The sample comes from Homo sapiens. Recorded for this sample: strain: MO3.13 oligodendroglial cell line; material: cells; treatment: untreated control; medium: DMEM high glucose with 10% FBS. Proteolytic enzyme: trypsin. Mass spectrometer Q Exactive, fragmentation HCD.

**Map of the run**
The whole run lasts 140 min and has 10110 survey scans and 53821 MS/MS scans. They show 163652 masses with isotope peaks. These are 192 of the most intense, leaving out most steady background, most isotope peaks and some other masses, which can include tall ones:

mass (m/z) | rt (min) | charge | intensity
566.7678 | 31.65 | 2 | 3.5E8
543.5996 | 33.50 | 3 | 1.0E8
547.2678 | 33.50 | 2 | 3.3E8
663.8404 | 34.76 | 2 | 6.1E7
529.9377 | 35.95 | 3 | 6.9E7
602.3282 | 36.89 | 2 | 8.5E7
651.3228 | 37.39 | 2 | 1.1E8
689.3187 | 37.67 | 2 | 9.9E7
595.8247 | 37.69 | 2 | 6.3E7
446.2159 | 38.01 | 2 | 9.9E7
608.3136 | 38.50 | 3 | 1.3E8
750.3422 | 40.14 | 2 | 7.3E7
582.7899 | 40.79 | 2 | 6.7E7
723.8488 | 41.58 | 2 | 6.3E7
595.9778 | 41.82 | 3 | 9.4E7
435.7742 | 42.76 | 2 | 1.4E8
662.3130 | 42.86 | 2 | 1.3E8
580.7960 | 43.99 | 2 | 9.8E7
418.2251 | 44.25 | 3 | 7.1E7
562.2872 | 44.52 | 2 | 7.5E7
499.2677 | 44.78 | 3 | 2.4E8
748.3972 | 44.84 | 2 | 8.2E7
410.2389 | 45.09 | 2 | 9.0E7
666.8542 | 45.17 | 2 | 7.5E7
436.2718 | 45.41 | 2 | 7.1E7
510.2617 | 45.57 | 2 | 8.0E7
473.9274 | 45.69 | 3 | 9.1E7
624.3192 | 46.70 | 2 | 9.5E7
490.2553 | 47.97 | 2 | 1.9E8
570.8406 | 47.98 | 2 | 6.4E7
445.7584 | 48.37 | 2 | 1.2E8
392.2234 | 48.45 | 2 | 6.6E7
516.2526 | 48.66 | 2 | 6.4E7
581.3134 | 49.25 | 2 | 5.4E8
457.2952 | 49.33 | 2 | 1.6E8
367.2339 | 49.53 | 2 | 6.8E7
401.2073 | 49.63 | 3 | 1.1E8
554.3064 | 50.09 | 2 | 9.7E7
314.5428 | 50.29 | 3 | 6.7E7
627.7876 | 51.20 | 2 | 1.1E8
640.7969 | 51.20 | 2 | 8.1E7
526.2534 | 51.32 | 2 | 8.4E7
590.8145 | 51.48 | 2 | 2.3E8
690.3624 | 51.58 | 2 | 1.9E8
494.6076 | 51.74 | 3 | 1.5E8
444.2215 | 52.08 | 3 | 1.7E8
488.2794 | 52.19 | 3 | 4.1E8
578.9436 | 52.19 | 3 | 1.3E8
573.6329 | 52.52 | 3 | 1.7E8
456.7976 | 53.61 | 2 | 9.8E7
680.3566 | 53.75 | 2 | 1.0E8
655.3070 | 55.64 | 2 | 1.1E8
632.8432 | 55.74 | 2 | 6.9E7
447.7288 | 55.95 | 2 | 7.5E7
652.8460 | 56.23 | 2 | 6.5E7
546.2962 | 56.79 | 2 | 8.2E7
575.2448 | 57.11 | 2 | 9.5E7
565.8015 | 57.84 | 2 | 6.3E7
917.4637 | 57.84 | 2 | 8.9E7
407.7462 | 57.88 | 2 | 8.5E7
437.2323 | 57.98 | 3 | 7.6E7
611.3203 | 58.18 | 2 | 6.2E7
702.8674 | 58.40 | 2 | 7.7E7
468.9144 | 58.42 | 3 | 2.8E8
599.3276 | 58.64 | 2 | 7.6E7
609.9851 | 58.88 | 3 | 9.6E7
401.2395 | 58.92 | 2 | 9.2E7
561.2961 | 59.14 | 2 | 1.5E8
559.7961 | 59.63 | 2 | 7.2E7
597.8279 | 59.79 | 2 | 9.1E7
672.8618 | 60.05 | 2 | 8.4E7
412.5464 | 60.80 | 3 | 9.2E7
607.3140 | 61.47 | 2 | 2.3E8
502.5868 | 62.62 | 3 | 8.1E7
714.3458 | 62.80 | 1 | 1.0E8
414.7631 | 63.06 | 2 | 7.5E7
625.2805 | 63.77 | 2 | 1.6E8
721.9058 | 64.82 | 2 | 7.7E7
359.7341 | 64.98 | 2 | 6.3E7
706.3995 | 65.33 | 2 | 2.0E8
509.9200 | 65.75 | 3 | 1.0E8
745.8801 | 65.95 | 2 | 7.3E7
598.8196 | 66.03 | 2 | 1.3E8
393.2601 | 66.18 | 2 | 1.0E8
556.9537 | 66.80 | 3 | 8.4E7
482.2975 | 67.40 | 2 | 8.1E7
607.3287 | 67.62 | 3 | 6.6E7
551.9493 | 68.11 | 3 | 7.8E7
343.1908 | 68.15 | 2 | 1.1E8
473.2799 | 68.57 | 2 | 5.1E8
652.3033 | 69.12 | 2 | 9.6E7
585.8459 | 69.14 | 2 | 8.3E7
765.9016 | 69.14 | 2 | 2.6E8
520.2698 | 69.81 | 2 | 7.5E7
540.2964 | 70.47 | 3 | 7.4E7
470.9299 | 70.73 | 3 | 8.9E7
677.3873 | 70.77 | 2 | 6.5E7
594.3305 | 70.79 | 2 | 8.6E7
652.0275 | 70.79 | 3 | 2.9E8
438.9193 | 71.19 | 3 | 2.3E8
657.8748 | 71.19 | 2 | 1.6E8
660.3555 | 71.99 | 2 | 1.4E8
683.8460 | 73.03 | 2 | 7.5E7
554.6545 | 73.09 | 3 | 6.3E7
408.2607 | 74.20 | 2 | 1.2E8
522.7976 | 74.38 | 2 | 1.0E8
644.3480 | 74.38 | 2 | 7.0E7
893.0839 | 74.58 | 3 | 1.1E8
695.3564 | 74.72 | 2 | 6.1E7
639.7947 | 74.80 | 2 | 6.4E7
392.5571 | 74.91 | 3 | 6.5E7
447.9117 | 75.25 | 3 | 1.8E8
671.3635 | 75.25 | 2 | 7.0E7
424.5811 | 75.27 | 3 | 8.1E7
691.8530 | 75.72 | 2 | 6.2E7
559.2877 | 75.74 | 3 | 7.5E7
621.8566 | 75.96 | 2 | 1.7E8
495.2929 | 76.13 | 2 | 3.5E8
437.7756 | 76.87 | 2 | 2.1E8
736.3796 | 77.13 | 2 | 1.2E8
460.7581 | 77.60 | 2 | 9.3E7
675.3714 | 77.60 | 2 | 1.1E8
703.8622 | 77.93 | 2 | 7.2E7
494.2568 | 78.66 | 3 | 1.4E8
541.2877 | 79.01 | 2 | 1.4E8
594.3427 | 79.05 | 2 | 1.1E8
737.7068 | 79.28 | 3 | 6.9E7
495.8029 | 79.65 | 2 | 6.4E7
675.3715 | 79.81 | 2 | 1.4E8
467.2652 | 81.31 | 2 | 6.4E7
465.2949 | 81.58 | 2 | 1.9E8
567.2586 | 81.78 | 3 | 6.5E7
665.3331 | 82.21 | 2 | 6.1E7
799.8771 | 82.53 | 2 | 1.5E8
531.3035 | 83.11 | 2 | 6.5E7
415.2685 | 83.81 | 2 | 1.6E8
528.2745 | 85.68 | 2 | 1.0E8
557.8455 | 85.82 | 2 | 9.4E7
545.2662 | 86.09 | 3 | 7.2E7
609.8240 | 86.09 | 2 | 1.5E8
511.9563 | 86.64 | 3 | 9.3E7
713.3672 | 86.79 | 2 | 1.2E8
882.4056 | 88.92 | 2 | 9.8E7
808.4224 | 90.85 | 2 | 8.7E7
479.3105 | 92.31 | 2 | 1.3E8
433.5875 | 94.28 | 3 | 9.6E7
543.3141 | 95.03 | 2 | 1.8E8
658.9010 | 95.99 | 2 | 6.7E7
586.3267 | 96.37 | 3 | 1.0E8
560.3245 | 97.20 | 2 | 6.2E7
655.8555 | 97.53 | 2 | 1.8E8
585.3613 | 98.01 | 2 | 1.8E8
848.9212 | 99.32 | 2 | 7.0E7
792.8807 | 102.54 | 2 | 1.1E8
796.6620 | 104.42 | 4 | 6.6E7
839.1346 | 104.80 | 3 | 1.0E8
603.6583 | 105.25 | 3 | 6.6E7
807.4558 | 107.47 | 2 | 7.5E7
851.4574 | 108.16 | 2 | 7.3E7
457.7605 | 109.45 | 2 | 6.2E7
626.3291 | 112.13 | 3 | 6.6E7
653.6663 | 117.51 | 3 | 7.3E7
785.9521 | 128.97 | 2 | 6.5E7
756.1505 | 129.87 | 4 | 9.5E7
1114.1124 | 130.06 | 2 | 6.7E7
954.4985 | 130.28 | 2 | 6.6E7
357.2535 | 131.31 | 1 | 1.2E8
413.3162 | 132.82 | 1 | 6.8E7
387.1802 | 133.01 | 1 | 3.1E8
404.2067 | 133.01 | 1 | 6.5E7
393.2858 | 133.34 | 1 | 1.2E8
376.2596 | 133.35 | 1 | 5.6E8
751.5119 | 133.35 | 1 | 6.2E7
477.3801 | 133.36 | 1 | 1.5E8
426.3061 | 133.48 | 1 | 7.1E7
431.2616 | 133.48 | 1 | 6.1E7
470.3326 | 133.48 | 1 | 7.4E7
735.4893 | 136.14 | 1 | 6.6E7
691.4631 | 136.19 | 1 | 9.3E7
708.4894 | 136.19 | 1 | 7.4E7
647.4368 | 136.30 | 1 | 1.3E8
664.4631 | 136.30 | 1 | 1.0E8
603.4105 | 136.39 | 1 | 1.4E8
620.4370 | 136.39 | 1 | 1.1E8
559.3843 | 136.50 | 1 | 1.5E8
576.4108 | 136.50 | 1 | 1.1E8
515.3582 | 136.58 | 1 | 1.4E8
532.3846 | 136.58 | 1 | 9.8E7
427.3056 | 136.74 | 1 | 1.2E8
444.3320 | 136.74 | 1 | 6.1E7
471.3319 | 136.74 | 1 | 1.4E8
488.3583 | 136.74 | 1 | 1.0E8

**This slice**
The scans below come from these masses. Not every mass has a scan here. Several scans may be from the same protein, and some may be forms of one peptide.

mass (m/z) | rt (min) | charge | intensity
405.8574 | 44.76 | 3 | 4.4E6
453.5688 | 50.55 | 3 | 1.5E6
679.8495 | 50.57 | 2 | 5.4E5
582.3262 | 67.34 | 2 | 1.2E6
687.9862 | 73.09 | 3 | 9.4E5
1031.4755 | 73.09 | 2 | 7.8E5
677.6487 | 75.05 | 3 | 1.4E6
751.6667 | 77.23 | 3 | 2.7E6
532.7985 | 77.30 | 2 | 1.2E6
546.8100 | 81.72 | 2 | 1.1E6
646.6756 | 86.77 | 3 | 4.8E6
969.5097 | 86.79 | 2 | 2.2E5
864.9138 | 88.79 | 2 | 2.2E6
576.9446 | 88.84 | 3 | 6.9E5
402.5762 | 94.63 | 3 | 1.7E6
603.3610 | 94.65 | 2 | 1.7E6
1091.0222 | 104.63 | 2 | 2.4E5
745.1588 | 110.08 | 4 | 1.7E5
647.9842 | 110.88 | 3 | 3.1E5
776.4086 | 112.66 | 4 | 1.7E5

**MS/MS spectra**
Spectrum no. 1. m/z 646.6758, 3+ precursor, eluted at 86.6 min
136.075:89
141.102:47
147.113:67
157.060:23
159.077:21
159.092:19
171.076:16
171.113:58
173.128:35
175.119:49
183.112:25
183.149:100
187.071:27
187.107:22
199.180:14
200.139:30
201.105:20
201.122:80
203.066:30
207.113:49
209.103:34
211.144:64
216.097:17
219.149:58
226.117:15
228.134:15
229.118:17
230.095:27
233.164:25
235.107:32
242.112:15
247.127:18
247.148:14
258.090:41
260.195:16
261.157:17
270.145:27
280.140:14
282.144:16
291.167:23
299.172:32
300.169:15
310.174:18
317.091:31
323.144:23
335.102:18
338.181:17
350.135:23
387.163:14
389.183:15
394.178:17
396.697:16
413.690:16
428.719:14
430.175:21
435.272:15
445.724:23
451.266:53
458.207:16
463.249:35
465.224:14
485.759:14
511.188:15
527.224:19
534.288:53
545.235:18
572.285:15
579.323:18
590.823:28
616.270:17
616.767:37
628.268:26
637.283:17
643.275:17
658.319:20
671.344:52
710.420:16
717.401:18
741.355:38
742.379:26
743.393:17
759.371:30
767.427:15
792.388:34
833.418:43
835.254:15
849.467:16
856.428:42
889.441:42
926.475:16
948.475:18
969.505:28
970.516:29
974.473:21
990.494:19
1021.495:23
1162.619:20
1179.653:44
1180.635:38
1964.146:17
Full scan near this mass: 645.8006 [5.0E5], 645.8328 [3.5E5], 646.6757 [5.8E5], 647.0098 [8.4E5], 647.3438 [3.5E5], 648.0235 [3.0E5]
Candidates:
1. TPC(cam)SSLLPLLNAHAATSGK: 99%
Peaks accounted for:
m/z 147.113: y1
m/z 171.113: a2
m/z 534.288: y6
m/z 671.344: y7
m/z 1179.653: y12
m/z 856.428: b8
m/z 741.355: b7-H2O
m/z 463.249: y5
m/z 299.172: internal LNA
m/z 317.091: internal C(cam)SS-H2O
m/z 759.371: b7
m/z 970.516: b9 isotope
m/z 969.505: b9
m/z 628.268: b6-H2O
m/z 742.379: y8
m/z 323.144: internal NAH
m/z 291.167: y3
m/z 187.107: y2-NH3
m/z 658.319: internal PC(cam)SSLL
m/z 1162.619: y12-NH3
m/z 335.102: internal C(cam)SS
m/z 280.140: internal AHA
m/z 428.719: y9++

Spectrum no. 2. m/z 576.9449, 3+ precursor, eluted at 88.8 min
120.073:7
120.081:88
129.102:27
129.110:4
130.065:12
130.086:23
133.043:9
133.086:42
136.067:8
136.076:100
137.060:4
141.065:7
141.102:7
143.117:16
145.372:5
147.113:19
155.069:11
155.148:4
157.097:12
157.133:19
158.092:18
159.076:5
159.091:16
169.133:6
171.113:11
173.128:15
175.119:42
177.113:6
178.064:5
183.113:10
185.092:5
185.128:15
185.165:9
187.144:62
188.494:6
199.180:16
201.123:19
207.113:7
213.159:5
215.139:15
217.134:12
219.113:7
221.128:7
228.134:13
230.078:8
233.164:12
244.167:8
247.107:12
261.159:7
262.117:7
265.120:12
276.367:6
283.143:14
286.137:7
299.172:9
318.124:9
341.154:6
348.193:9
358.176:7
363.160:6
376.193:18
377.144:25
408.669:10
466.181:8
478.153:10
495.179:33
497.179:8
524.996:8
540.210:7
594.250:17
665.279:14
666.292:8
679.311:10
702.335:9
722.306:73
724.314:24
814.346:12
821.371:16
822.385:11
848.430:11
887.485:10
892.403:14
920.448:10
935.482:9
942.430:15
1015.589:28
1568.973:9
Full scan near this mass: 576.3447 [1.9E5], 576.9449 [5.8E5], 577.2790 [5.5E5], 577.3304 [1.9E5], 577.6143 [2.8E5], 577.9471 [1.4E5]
Candidates:
1. LAYFNDIAVGAVC(cam)C(cam)R: 99%
Peaks accounted for:
m/z 136.076: imm. Y
m/z 120.081: imm. F
m/z 722.306: y6
m/z 175.119: y1
m/z 495.179: y3
m/z 377.144: internal FND
m/z 157.133: a2
m/z 158.092: y1-NH3
m/z 594.250: y4
m/z 821.371: y7
m/z 185.128: b2
m/z 892.403: y8
m/z 665.279: y5
m/z 228.134: internal AVG
m/z 478.153: y3-NH3
m/z 318.124: y2-NH3
m/z 348.193: b3
m/z 133.043: imm. C(cam)
m/z 299.172: internal AVGA
m/z 540.210: internal YFND

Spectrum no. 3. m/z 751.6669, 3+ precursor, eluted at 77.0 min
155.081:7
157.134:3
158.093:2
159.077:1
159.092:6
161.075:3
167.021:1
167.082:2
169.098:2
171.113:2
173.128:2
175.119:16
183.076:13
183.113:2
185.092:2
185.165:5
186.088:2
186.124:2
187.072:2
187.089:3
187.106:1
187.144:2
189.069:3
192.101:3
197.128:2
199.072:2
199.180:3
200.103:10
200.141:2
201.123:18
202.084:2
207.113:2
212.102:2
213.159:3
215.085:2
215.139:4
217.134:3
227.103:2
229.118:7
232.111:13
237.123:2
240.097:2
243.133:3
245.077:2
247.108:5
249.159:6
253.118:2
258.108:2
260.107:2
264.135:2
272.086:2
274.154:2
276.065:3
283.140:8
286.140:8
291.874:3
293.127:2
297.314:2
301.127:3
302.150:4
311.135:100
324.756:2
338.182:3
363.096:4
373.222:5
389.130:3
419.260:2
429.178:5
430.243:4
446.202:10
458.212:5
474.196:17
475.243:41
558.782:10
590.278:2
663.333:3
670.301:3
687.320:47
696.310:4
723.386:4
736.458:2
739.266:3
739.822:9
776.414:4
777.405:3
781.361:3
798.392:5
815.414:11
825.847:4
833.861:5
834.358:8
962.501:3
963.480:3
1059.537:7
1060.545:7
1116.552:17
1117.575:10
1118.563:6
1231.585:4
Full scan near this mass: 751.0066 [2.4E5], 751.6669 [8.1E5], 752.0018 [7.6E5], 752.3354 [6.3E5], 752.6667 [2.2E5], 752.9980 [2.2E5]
Candidates:
1. (pyro)-QAQYLGMSC(cam)DGPFKPDHYR: 99%
Peaks accounted for:
m/z 311.135: b3
m/z 687.320: y5
m/z 475.243: y3
m/z 474.196: b4
m/z 1116.552: y9
m/z 175.119: y1
m/z 183.076: b2
m/z 815.414: y6
m/z 200.103: internal AQ
m/z 558.782: y9++
m/z 446.202: a4
m/z 739.822: y12++
m/z 834.358: y14++ isotope
m/z 283.140: a3
m/z 1060.545: y8 isotope
m/z 155.081: a2
m/z 1059.537: y8
m/z 373.222: internal PFK
m/z 833.861: y14++
m/z 798.392: y6-NH3
m/z 458.212: y3-NH3
m/z 696.310: y11++
m/z 1231.585: y10
m/z 363.096: internal SC(cam)D
m/z 302.150: internal GPF
m/z 430.243: internal GPFK
m/z 161.075: internal GM-CO
m/z 670.301: y5-NH3
m/z 338.182: y2
m/z 301.127: internal HY
m/z 189.069: internal GM
m/z 276.065: internal C(cam)D
m/z 293.127: b3-H2O
m/z 158.093: y1-NH3
m/z 171.113: internal LG

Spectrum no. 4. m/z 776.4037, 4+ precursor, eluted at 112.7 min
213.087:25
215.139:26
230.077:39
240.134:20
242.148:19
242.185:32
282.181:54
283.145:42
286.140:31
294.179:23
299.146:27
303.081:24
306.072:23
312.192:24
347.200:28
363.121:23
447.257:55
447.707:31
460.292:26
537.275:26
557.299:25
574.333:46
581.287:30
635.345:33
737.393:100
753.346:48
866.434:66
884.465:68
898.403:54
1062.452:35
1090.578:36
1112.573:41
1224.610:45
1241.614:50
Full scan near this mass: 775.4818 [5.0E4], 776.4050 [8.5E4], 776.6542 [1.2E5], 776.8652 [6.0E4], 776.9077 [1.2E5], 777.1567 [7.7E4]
Candidates:
1. LKAPPKPC(cam)AGNQGTQITVEDLFYNIATR: 90%
Peaks accounted for:
m/z 737.393: y6
m/z 884.465: y7
m/z 1241.614: y10
m/z 574.333: y5
m/z 1224.610: y10-NH3
m/z 1112.573: y9
m/z 242.185: b2
m/z 347.200: y3
m/z 460.292: y4
m/z 557.299: y5-NH3

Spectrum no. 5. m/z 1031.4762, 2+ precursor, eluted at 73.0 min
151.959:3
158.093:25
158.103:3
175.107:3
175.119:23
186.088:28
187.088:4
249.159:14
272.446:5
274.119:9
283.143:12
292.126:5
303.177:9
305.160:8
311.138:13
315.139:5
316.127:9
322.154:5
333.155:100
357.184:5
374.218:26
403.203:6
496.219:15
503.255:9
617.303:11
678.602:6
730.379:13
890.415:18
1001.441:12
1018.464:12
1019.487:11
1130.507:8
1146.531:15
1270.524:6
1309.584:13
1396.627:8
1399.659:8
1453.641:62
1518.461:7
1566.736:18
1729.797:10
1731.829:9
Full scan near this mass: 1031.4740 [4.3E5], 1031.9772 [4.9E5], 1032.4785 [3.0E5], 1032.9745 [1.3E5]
Candidates:
1. NAFYIGSYQQC(cam)INEAQR: 99%
Peaks accounted for:
m/z 333.155: b3
m/z 1453.641: y12
m/z 186.088: b2
m/z 374.218: y3
m/z 158.093: a2
m/z 175.119: y1
m/z 1566.736: y13
m/z 890.415: y7
m/z 496.219: b4
m/z 1146.531: y9
m/z 730.379: y6
m/z 1309.584: y10
m/z 311.138: internal FY
m/z 283.143: internal FY-CO
m/z 1001.441: y8-NH3
m/z 1018.464: y8
m/z 617.303: y5
m/z 1729.797: y14
m/z 316.127: b3-NH3
m/z 503.255: y4
m/z 303.177: y2
m/z 305.160: a3
m/z 1396.627: y11
m/z 357.184: y3-NH3
m/z 315.139: b3-H2O
m/z 292.126: internal YQ

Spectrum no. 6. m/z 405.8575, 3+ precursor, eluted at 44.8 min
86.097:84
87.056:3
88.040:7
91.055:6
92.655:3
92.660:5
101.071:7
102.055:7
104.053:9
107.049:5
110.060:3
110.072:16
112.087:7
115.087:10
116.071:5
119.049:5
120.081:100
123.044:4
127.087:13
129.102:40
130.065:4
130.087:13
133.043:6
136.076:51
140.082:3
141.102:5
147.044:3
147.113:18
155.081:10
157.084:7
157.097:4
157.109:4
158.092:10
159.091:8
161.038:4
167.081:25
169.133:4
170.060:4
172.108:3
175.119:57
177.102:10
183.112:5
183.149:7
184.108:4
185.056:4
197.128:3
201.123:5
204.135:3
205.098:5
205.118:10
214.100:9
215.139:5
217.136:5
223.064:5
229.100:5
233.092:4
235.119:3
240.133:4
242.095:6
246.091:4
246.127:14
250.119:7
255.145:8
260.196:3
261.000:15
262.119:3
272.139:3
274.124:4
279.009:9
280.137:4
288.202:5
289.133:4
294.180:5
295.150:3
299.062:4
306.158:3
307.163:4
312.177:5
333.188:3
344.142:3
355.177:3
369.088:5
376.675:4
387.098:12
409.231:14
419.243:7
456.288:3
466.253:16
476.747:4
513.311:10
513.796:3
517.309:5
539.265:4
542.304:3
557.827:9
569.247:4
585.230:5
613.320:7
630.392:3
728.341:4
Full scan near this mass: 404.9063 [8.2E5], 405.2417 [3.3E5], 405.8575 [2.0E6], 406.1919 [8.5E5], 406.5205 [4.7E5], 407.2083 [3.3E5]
Candidates:
1. QMLDDFGPHR: 99%
Peaks accounted for:
m/z 120.081: imm. F
m/z 86.097: imm. L/I
m/z 175.119: y1
m/z 110.072: imm. H
m/z 466.253: y4
m/z 409.231: y3
m/z 158.092: y1-NH3
m/z 205.118: y3++
m/z 104.053: imm. M
m/z 112.087: imm. R-NH3
m/z 613.320: y5
m/z 101.071: a1
m/z 88.040: imm. D
m/z 242.095: b2-H2O
m/z 312.177: y2
m/z 585.230: b5-H2O
m/z 307.163: y5++
m/z 157.109: y1-H2O
m/z 728.341: y6
m/z 355.177: b3-H2O
m/z 295.150: y2-NH3

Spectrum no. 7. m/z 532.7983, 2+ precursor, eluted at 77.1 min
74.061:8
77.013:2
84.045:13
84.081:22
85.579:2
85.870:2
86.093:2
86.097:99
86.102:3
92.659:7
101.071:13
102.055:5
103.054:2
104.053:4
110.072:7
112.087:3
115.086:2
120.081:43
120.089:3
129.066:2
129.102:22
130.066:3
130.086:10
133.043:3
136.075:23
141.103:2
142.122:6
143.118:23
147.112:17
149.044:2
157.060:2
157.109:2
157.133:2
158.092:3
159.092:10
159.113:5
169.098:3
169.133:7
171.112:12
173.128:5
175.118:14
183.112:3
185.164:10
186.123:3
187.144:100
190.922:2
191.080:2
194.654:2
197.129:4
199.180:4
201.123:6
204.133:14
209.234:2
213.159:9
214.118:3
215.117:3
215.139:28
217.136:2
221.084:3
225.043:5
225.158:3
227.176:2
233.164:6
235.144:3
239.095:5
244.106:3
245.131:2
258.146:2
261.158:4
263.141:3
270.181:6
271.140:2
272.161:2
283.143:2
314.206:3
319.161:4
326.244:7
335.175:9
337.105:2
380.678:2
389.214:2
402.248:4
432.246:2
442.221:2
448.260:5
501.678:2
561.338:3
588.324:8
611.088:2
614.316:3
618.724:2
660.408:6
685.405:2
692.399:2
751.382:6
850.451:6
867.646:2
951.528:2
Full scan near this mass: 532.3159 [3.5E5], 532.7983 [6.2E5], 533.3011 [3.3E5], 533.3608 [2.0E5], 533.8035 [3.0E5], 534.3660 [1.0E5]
Candidates:
1. TIVYWGIGR: 99%
Peaks accounted for:
m/z 187.144: a2
m/z 86.097: imm. L/I
m/z 215.139: b2
m/z 143.118: internal GI-CO
m/z 136.075: imm. Y
m/z 175.118: y1
m/z 171.112: internal GI
m/z 185.164: internal IV-CO
m/z 159.092: imm. W
m/z 213.159: internal IV
m/z 588.324: y5
m/z 74.061: a1
m/z 751.382: y6
m/z 850.451: y7
m/z 402.248: y4
m/z 197.129: b2-H2O
m/z 215.117: y2-NH3
m/z 263.141: internal VY
m/z 158.092: y1-NH3
m/z 235.144: internal VY-CO
m/z 314.206: b3
m/z 244.106: internal WG
m/z 112.087: imm. R-NH3
m/z 157.109: y1-H2O

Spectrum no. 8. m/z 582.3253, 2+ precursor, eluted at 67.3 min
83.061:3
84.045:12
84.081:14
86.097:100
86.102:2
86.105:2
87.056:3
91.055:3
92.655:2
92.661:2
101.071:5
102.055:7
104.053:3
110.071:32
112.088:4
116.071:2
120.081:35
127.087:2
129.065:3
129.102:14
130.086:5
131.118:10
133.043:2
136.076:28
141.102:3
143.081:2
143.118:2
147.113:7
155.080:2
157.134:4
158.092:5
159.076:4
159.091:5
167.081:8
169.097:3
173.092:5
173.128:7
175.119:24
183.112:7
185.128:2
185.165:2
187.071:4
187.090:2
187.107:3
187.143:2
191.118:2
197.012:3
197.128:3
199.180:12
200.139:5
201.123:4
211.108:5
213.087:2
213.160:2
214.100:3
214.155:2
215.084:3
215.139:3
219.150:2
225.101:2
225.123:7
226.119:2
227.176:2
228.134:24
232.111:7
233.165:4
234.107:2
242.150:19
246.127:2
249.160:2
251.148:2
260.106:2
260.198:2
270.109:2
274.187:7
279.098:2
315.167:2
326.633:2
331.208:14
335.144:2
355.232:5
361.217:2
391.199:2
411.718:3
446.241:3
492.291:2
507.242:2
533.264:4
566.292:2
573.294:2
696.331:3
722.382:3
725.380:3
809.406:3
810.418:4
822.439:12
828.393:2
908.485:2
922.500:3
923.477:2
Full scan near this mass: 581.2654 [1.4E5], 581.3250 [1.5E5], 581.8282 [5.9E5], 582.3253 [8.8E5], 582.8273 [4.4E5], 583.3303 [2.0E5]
Candidates:
1. LQLLYSN(deam)GVR: 99%
Peaks accounted for:
m/z 86.097: imm. L/I
m/z 136.076: imm. Y
m/z 175.119: y1
m/z 242.150: b2
m/z 331.208: y3
m/z 84.045: imm. Q-NH3
m/z 225.123: b2-NH3
m/z 274.187: y2
m/z 158.092: y1-NH3
m/z 355.232: b3
m/z 101.071: imm. Q
m/z 533.264: y5
m/z 112.088: imm. R-NH3
m/z 922.500: y8
m/z 696.331: y6
m/z 809.406: y7
m/z 446.241: y4
m/z 214.155: a2

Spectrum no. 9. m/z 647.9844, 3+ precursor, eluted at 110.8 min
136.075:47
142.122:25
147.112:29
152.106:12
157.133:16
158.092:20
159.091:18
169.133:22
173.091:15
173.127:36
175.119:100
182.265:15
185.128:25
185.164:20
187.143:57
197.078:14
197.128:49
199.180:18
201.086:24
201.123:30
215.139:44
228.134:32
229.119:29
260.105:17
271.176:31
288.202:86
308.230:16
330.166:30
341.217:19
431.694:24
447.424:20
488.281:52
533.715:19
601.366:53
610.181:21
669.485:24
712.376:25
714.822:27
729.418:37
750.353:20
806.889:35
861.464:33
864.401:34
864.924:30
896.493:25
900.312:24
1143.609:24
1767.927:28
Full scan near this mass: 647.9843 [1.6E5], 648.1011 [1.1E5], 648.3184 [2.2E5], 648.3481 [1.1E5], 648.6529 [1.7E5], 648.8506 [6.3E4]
Candidates:
1. LTDLASQMAEMQLAELR plus a sodium ion in place of a proton (+21.982 Da), site not determined: 90%
Peaks accounted for:
m/z 175.119: y1
m/z 288.202: y2
m/z 187.143: a2
m/z 601.366: y5
m/z 488.281: y4
m/z 197.128: b2-H2O
m/z 215.139: b2
m/z 729.418: y6
m/z 806.889: y14++
m/z 864.401: y15++
m/z 271.176: y2-NH3
m/z 201.123: internal DL-CO
m/z 330.166: b3
m/z 229.119: internal DL
m/z 714.822: y12++
m/z 185.128: internal LA
m/z 201.086: internal AE
m/z 750.353: y13++
m/z 158.092: y1-NH3
m/z 260.105: internal QM
m/z 157.133: internal LA-CO
m/z 173.091: internal AE-CO

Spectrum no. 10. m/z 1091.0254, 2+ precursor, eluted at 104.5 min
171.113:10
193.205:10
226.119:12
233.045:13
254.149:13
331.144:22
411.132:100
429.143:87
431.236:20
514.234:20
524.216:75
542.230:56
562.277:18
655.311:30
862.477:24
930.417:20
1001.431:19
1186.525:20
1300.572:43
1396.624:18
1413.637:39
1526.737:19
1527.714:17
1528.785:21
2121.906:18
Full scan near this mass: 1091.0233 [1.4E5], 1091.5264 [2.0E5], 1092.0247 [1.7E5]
Candidates:
1. C(pyrocam)SPTLLLLNGQAAC(cam)HMAQGR: 70%
Peaks accounted for:
m/z 411.132: b4-H2O
m/z 429.143: b4
m/z 524.216: b5-H2O
m/z 542.230: b5
m/z 1300.572: y12
m/z 1413.637: y13
m/z 655.311: b6
m/z 331.144: internal MAQ
m/z 431.236: y4
m/z 930.417: y8
m/z 1186.525: y11
m/z 514.234: a5
m/z 1526.737: y14
m/z 1001.431: y9
m/z 562.277: y5
m/z 1396.624: y13-NH3

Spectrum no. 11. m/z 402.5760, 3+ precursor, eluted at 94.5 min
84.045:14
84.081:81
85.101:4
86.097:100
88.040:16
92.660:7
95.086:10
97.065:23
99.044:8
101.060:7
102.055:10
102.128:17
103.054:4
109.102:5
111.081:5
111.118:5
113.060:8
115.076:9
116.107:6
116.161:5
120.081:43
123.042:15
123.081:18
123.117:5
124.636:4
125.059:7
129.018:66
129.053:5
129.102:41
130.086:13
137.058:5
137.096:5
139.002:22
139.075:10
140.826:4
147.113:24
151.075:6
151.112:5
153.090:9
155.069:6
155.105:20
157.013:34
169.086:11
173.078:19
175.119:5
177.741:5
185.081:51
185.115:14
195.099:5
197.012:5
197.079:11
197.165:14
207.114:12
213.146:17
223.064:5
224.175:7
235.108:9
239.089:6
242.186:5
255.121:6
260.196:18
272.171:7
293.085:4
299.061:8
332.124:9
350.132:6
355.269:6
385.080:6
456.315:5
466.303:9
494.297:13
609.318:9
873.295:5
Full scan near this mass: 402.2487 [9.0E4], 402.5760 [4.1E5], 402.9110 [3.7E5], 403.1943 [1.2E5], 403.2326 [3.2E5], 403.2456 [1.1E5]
Candidates:
1. KLLELDSFLK: 99%
Peaks accounted for:
m/z 86.097: imm. L/I
m/z 84.081: imm. K-NH3
m/z 120.081: imm. F
m/z 129.102: y1-H2O
m/z 147.113: y1
m/z 260.196: y2
m/z 88.040: imm. D
m/z 84.045: imm. E-H2O
m/z 130.086: y1-NH3
m/z 494.297: y4
m/z 102.055: imm. E
m/z 466.303: b4-H2O
m/z 609.318: y5
m/z 332.124: internal DSF-H2O
m/z 224.175: b2-H2O
m/z 355.269: b3
m/z 350.132: internal DSF
m/z 242.186: b2

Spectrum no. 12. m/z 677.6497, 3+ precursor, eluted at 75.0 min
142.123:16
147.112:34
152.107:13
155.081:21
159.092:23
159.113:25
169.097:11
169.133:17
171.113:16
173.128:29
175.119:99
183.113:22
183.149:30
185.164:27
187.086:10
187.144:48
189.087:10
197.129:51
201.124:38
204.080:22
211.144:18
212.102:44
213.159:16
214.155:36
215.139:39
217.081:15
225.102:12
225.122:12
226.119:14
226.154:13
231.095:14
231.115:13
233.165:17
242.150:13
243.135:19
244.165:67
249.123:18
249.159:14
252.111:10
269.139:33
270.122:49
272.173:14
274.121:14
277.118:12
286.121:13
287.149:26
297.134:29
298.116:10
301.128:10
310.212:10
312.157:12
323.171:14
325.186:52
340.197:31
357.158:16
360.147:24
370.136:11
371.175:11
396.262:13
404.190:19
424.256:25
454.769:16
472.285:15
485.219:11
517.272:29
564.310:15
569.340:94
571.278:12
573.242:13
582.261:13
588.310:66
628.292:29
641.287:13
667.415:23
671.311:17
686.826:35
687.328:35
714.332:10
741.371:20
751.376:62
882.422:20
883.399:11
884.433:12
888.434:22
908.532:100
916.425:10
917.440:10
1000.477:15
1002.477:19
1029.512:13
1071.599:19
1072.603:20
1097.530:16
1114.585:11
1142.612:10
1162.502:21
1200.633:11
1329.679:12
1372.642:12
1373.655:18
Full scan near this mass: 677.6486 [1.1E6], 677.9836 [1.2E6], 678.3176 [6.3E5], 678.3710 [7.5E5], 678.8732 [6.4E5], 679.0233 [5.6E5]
Candidates:
1. QWLC(cam)APLC(cam)NHYAINDR: 99%
Peaks accounted for:
m/z 175.119: y1
m/z 588.310: y5
m/z 751.376: y6
m/z 687.328: y11++ isotope
m/z 686.826: y11++
m/z 297.134: b2-H2O
m/z 517.272: y4
m/z 287.149: a2
m/z 159.092: imm. W
m/z 888.434: y7
m/z 1162.502: y9
m/z 1002.477: y8
m/z 404.190: y3
m/z 1373.655: y11 isotope
m/z 641.287: b5-H2O
m/z 573.242: y9-NH3++
m/z 1372.642: y11
m/z 485.219: internal PLC(cam)N
m/z 371.175: internal PLC(cam)
m/z 298.116: b2-NH3

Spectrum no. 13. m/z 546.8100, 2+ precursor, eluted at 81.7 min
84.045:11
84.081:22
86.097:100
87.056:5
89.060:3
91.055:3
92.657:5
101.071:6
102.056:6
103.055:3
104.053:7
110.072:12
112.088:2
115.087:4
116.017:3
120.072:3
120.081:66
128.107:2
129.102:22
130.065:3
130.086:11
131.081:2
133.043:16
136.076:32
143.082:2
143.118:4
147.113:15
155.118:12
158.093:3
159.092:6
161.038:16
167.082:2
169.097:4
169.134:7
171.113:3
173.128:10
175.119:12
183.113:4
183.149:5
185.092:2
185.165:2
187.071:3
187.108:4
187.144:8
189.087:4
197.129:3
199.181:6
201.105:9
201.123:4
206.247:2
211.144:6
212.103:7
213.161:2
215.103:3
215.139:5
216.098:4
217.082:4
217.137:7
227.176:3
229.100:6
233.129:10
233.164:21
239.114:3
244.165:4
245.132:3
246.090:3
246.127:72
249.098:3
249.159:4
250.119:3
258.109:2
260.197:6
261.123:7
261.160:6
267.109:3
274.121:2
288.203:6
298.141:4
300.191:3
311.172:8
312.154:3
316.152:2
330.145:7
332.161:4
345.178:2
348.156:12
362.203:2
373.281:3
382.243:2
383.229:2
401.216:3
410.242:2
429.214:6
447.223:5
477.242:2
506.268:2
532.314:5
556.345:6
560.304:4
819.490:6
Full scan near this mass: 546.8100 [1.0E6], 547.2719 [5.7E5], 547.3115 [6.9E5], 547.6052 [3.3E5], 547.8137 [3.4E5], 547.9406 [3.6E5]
Candidates:
1. C(cam)IPYSVLLK: 95%
Peaks accounted for:
m/z 86.097: imm. L/I
m/z 246.127: a2
m/z 136.076: imm. Y
m/z 84.081: imm. K-NH3
m/z 129.102: y1-H2O
m/z 133.043: a1
m/z 147.113: y1
m/z 348.156: internal PYS
m/z 130.086: y1-NH3
m/z 330.145: internal PYS-H2O
m/z 819.490: y7
m/z 260.197: y2
m/z 447.223: internal PYSV
m/z 560.304: internal PYSVL
m/z 373.281: y3
m/z 300.191: internal SVL
m/z 274.121: b2

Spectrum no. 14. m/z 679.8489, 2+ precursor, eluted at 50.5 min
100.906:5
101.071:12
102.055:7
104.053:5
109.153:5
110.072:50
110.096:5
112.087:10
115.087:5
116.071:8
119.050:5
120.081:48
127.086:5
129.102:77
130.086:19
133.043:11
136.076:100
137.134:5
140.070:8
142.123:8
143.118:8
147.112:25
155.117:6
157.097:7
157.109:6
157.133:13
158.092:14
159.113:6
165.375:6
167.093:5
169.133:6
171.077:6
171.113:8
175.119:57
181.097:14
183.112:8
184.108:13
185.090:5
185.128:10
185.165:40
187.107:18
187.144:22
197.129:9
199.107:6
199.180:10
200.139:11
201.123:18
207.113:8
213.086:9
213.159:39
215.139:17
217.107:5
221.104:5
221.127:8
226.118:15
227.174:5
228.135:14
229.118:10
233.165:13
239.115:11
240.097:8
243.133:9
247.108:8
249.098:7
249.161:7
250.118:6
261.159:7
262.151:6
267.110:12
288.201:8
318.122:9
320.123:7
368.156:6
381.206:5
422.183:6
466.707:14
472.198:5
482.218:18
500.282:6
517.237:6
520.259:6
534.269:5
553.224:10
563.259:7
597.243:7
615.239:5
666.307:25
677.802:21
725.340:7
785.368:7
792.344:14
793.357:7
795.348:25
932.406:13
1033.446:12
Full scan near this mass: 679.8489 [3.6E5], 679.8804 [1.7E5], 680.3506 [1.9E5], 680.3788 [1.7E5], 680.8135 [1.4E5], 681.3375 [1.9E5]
Candidates:
1. VLLTHEIMC(cam)SR: 99%
Peaks accounted for:
m/z 175.119: y1
m/z 110.072: imm. H
m/z 185.165: a2
m/z 213.159: b2
m/z 666.307: y5
m/z 795.348: y6
m/z 466.707: y7++
m/z 158.092: y1-NH3
m/z 932.406: y7
m/z 1033.446: y8
m/z 133.043: imm. C(cam)
m/z 112.087: imm. R-NH3
m/z 553.224: y4
m/z 102.055: imm. E
m/z 422.183: y3
m/z 262.151: y2
m/z 368.156: internal THE
m/z 157.109: y1-H2O
m/z 104.053: imm. M

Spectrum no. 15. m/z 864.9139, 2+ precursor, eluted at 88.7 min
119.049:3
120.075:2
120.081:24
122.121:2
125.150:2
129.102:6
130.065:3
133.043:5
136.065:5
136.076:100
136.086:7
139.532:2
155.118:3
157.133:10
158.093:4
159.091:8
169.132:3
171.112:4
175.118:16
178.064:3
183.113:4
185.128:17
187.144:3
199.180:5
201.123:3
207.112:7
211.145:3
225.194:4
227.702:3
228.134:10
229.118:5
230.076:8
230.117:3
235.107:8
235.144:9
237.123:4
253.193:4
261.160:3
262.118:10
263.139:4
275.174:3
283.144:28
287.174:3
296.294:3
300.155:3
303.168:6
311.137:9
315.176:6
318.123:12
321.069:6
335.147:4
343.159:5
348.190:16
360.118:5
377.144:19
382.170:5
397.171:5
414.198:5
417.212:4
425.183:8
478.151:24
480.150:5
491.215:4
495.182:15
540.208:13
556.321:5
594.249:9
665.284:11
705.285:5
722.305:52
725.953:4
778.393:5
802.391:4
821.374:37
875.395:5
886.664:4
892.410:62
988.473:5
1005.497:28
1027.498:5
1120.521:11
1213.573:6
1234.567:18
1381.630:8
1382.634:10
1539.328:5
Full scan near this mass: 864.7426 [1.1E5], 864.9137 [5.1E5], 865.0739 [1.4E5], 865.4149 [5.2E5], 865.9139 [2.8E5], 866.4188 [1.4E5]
The same neutral mass as scan 2, at another charge and at about the same time. Recurring here: that scan's b3, y1, y3, y4, y5, y6, y7 and y8.
Candidates:
1. LAYFNDIAVGAVC(cam)C(cam)R: 99%
Peaks accounted for:
m/z 136.076: imm. Y
m/z 892.410: y8
m/z 722.305: y6
m/z 821.374: y7
m/z 1005.497: y9
m/z 283.144: internal YF-CO
m/z 120.081: imm. F
m/z 478.151: y3-NH3
m/z 377.144: internal FND
m/z 1234.567: y11
m/z 185.128: b2
m/z 175.118: y1
m/z 348.190: b3
m/z 495.182: y3
m/z 540.208: internal YFND
m/z 318.123: y2-NH3
m/z 665.284: y5
m/z 1120.521: y10
m/z 1382.634: y12 isotope
m/z 262.118: internal FN
m/z 228.134: internal AVG
m/z 157.133: a2
m/z 594.249: y4
m/z 311.137: internal YF
m/z 230.076: internal ND
m/z 425.183: internal YFN
m/z 1381.630: y12
m/z 235.107: internal AY
m/z 207.112: internal AY-CO
m/z 321.069: internal C(cam)C(cam)
m/z 343.159: internal NDI
m/z 414.198: internal NDIA
m/z 133.043: imm. C(cam)
m/z 705.285: y6-NH3
m/z 229.118: internal DI
m/z 988.473: y9-NH3
m/z 158.093: y1-NH3
m/z 171.112: internal AV
m/z 335.147: y2
m/z 300.155: internal DIA
m/z 201.123: internal DI-CO

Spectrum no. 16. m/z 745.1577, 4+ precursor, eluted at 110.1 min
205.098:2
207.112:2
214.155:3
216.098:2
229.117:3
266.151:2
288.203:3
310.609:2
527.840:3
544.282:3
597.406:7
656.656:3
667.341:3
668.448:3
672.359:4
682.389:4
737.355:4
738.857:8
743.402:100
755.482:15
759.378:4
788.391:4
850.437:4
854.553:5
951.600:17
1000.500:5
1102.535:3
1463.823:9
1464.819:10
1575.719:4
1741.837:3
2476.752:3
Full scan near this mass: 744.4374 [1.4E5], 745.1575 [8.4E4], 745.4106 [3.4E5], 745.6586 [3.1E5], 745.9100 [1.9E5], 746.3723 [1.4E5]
Candidates:
1. C(cam)STKPRPPPGPWDVPSPGLPVSAPILVR: 90%
Peaks accounted for:
m/z 951.600: y9
m/z 755.482: y7
m/z 738.857: b13++
m/z 597.406: y5
m/z 854.553: y8
m/z 788.391: b14++
m/z 668.448: y6
m/z 1741.837: b16-H2O

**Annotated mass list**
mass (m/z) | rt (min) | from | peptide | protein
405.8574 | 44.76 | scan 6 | QMLDDFGPHR | UROD
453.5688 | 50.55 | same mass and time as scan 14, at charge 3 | VLLTHEIMC(cam)SR | EBF3 (or a close relative)
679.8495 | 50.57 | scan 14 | VLLTHEIMC(cam)SR | EBF3 (or a close relative)
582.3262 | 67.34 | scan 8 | LQLLYSN(deam)GVR | EBF3 (or a close relative)
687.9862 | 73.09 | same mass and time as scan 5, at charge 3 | NAFYIGSYQQC(cam)INEAQR | COPE
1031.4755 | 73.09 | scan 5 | NAFYIGSYQQC(cam)INEAQR | COPE
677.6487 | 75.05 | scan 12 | QWLC(cam)APLC(cam)NHYAINDR | MSH6
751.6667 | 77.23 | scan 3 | (pyro)-QAQYLGMSC(cam)DGPFKPDHYR | AHCY
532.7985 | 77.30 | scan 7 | TIVYWGIGR | MSH6
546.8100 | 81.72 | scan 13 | C(cam)IPYSVLLK | COPS7B
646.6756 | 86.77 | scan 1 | TPC(cam)SSLLPLLNAHAATSGK | SPATS2L
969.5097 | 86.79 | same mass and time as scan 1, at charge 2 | TPC(cam)SSLLPLLNAHAATSGK | SPATS2L
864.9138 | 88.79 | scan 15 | LAYFNDIAVGAVC(cam)C(cam)R | NAA50
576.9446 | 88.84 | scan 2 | LAYFNDIAVGAVC(cam)C(cam)R | NAA50
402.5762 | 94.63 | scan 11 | KLLELDSFLK | PSME3
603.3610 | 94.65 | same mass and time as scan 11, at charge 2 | KLLELDSFLK | PSME3
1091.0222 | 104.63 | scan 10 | C(pyrocam)SPTLLLLNGQAAC(cam)HMAQGR (uncertain) | COPE, if the peptide is right
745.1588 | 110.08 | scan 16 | C(cam)STKPRPPPGPWDVPSPGLPVSAPILVR | CGAS
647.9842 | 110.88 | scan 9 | LTDLASQMAEMQLAELR with a sodium ion in place of a proton (+21.982 Da) (unlocalised) | SPATS2L
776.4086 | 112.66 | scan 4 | LKAPPKPC(cam)AGNQGTQITVEDLFYNIATR | MLH1

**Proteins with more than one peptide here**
- Scans 1 and 9: 2 peptides of SPATS2-like protein (SPATS2L, Q9NUQ6). These scans cover residues 299-315 and 365-383 of its 558 residues.
- Scans 7 and 12: 2 peptides of DNA mismatch repair protein Msh6 (MSH6, P52701). These scans cover residues 776-791 and 966-974 of its 1360 residues.
- Scans 8 and 14: 2 peptides of Transcription factor COE3 (EBF3, Q9H4W6). These scans cover residues 112-121 and 153-163 of its 596 residues. Each could also come from a close relative.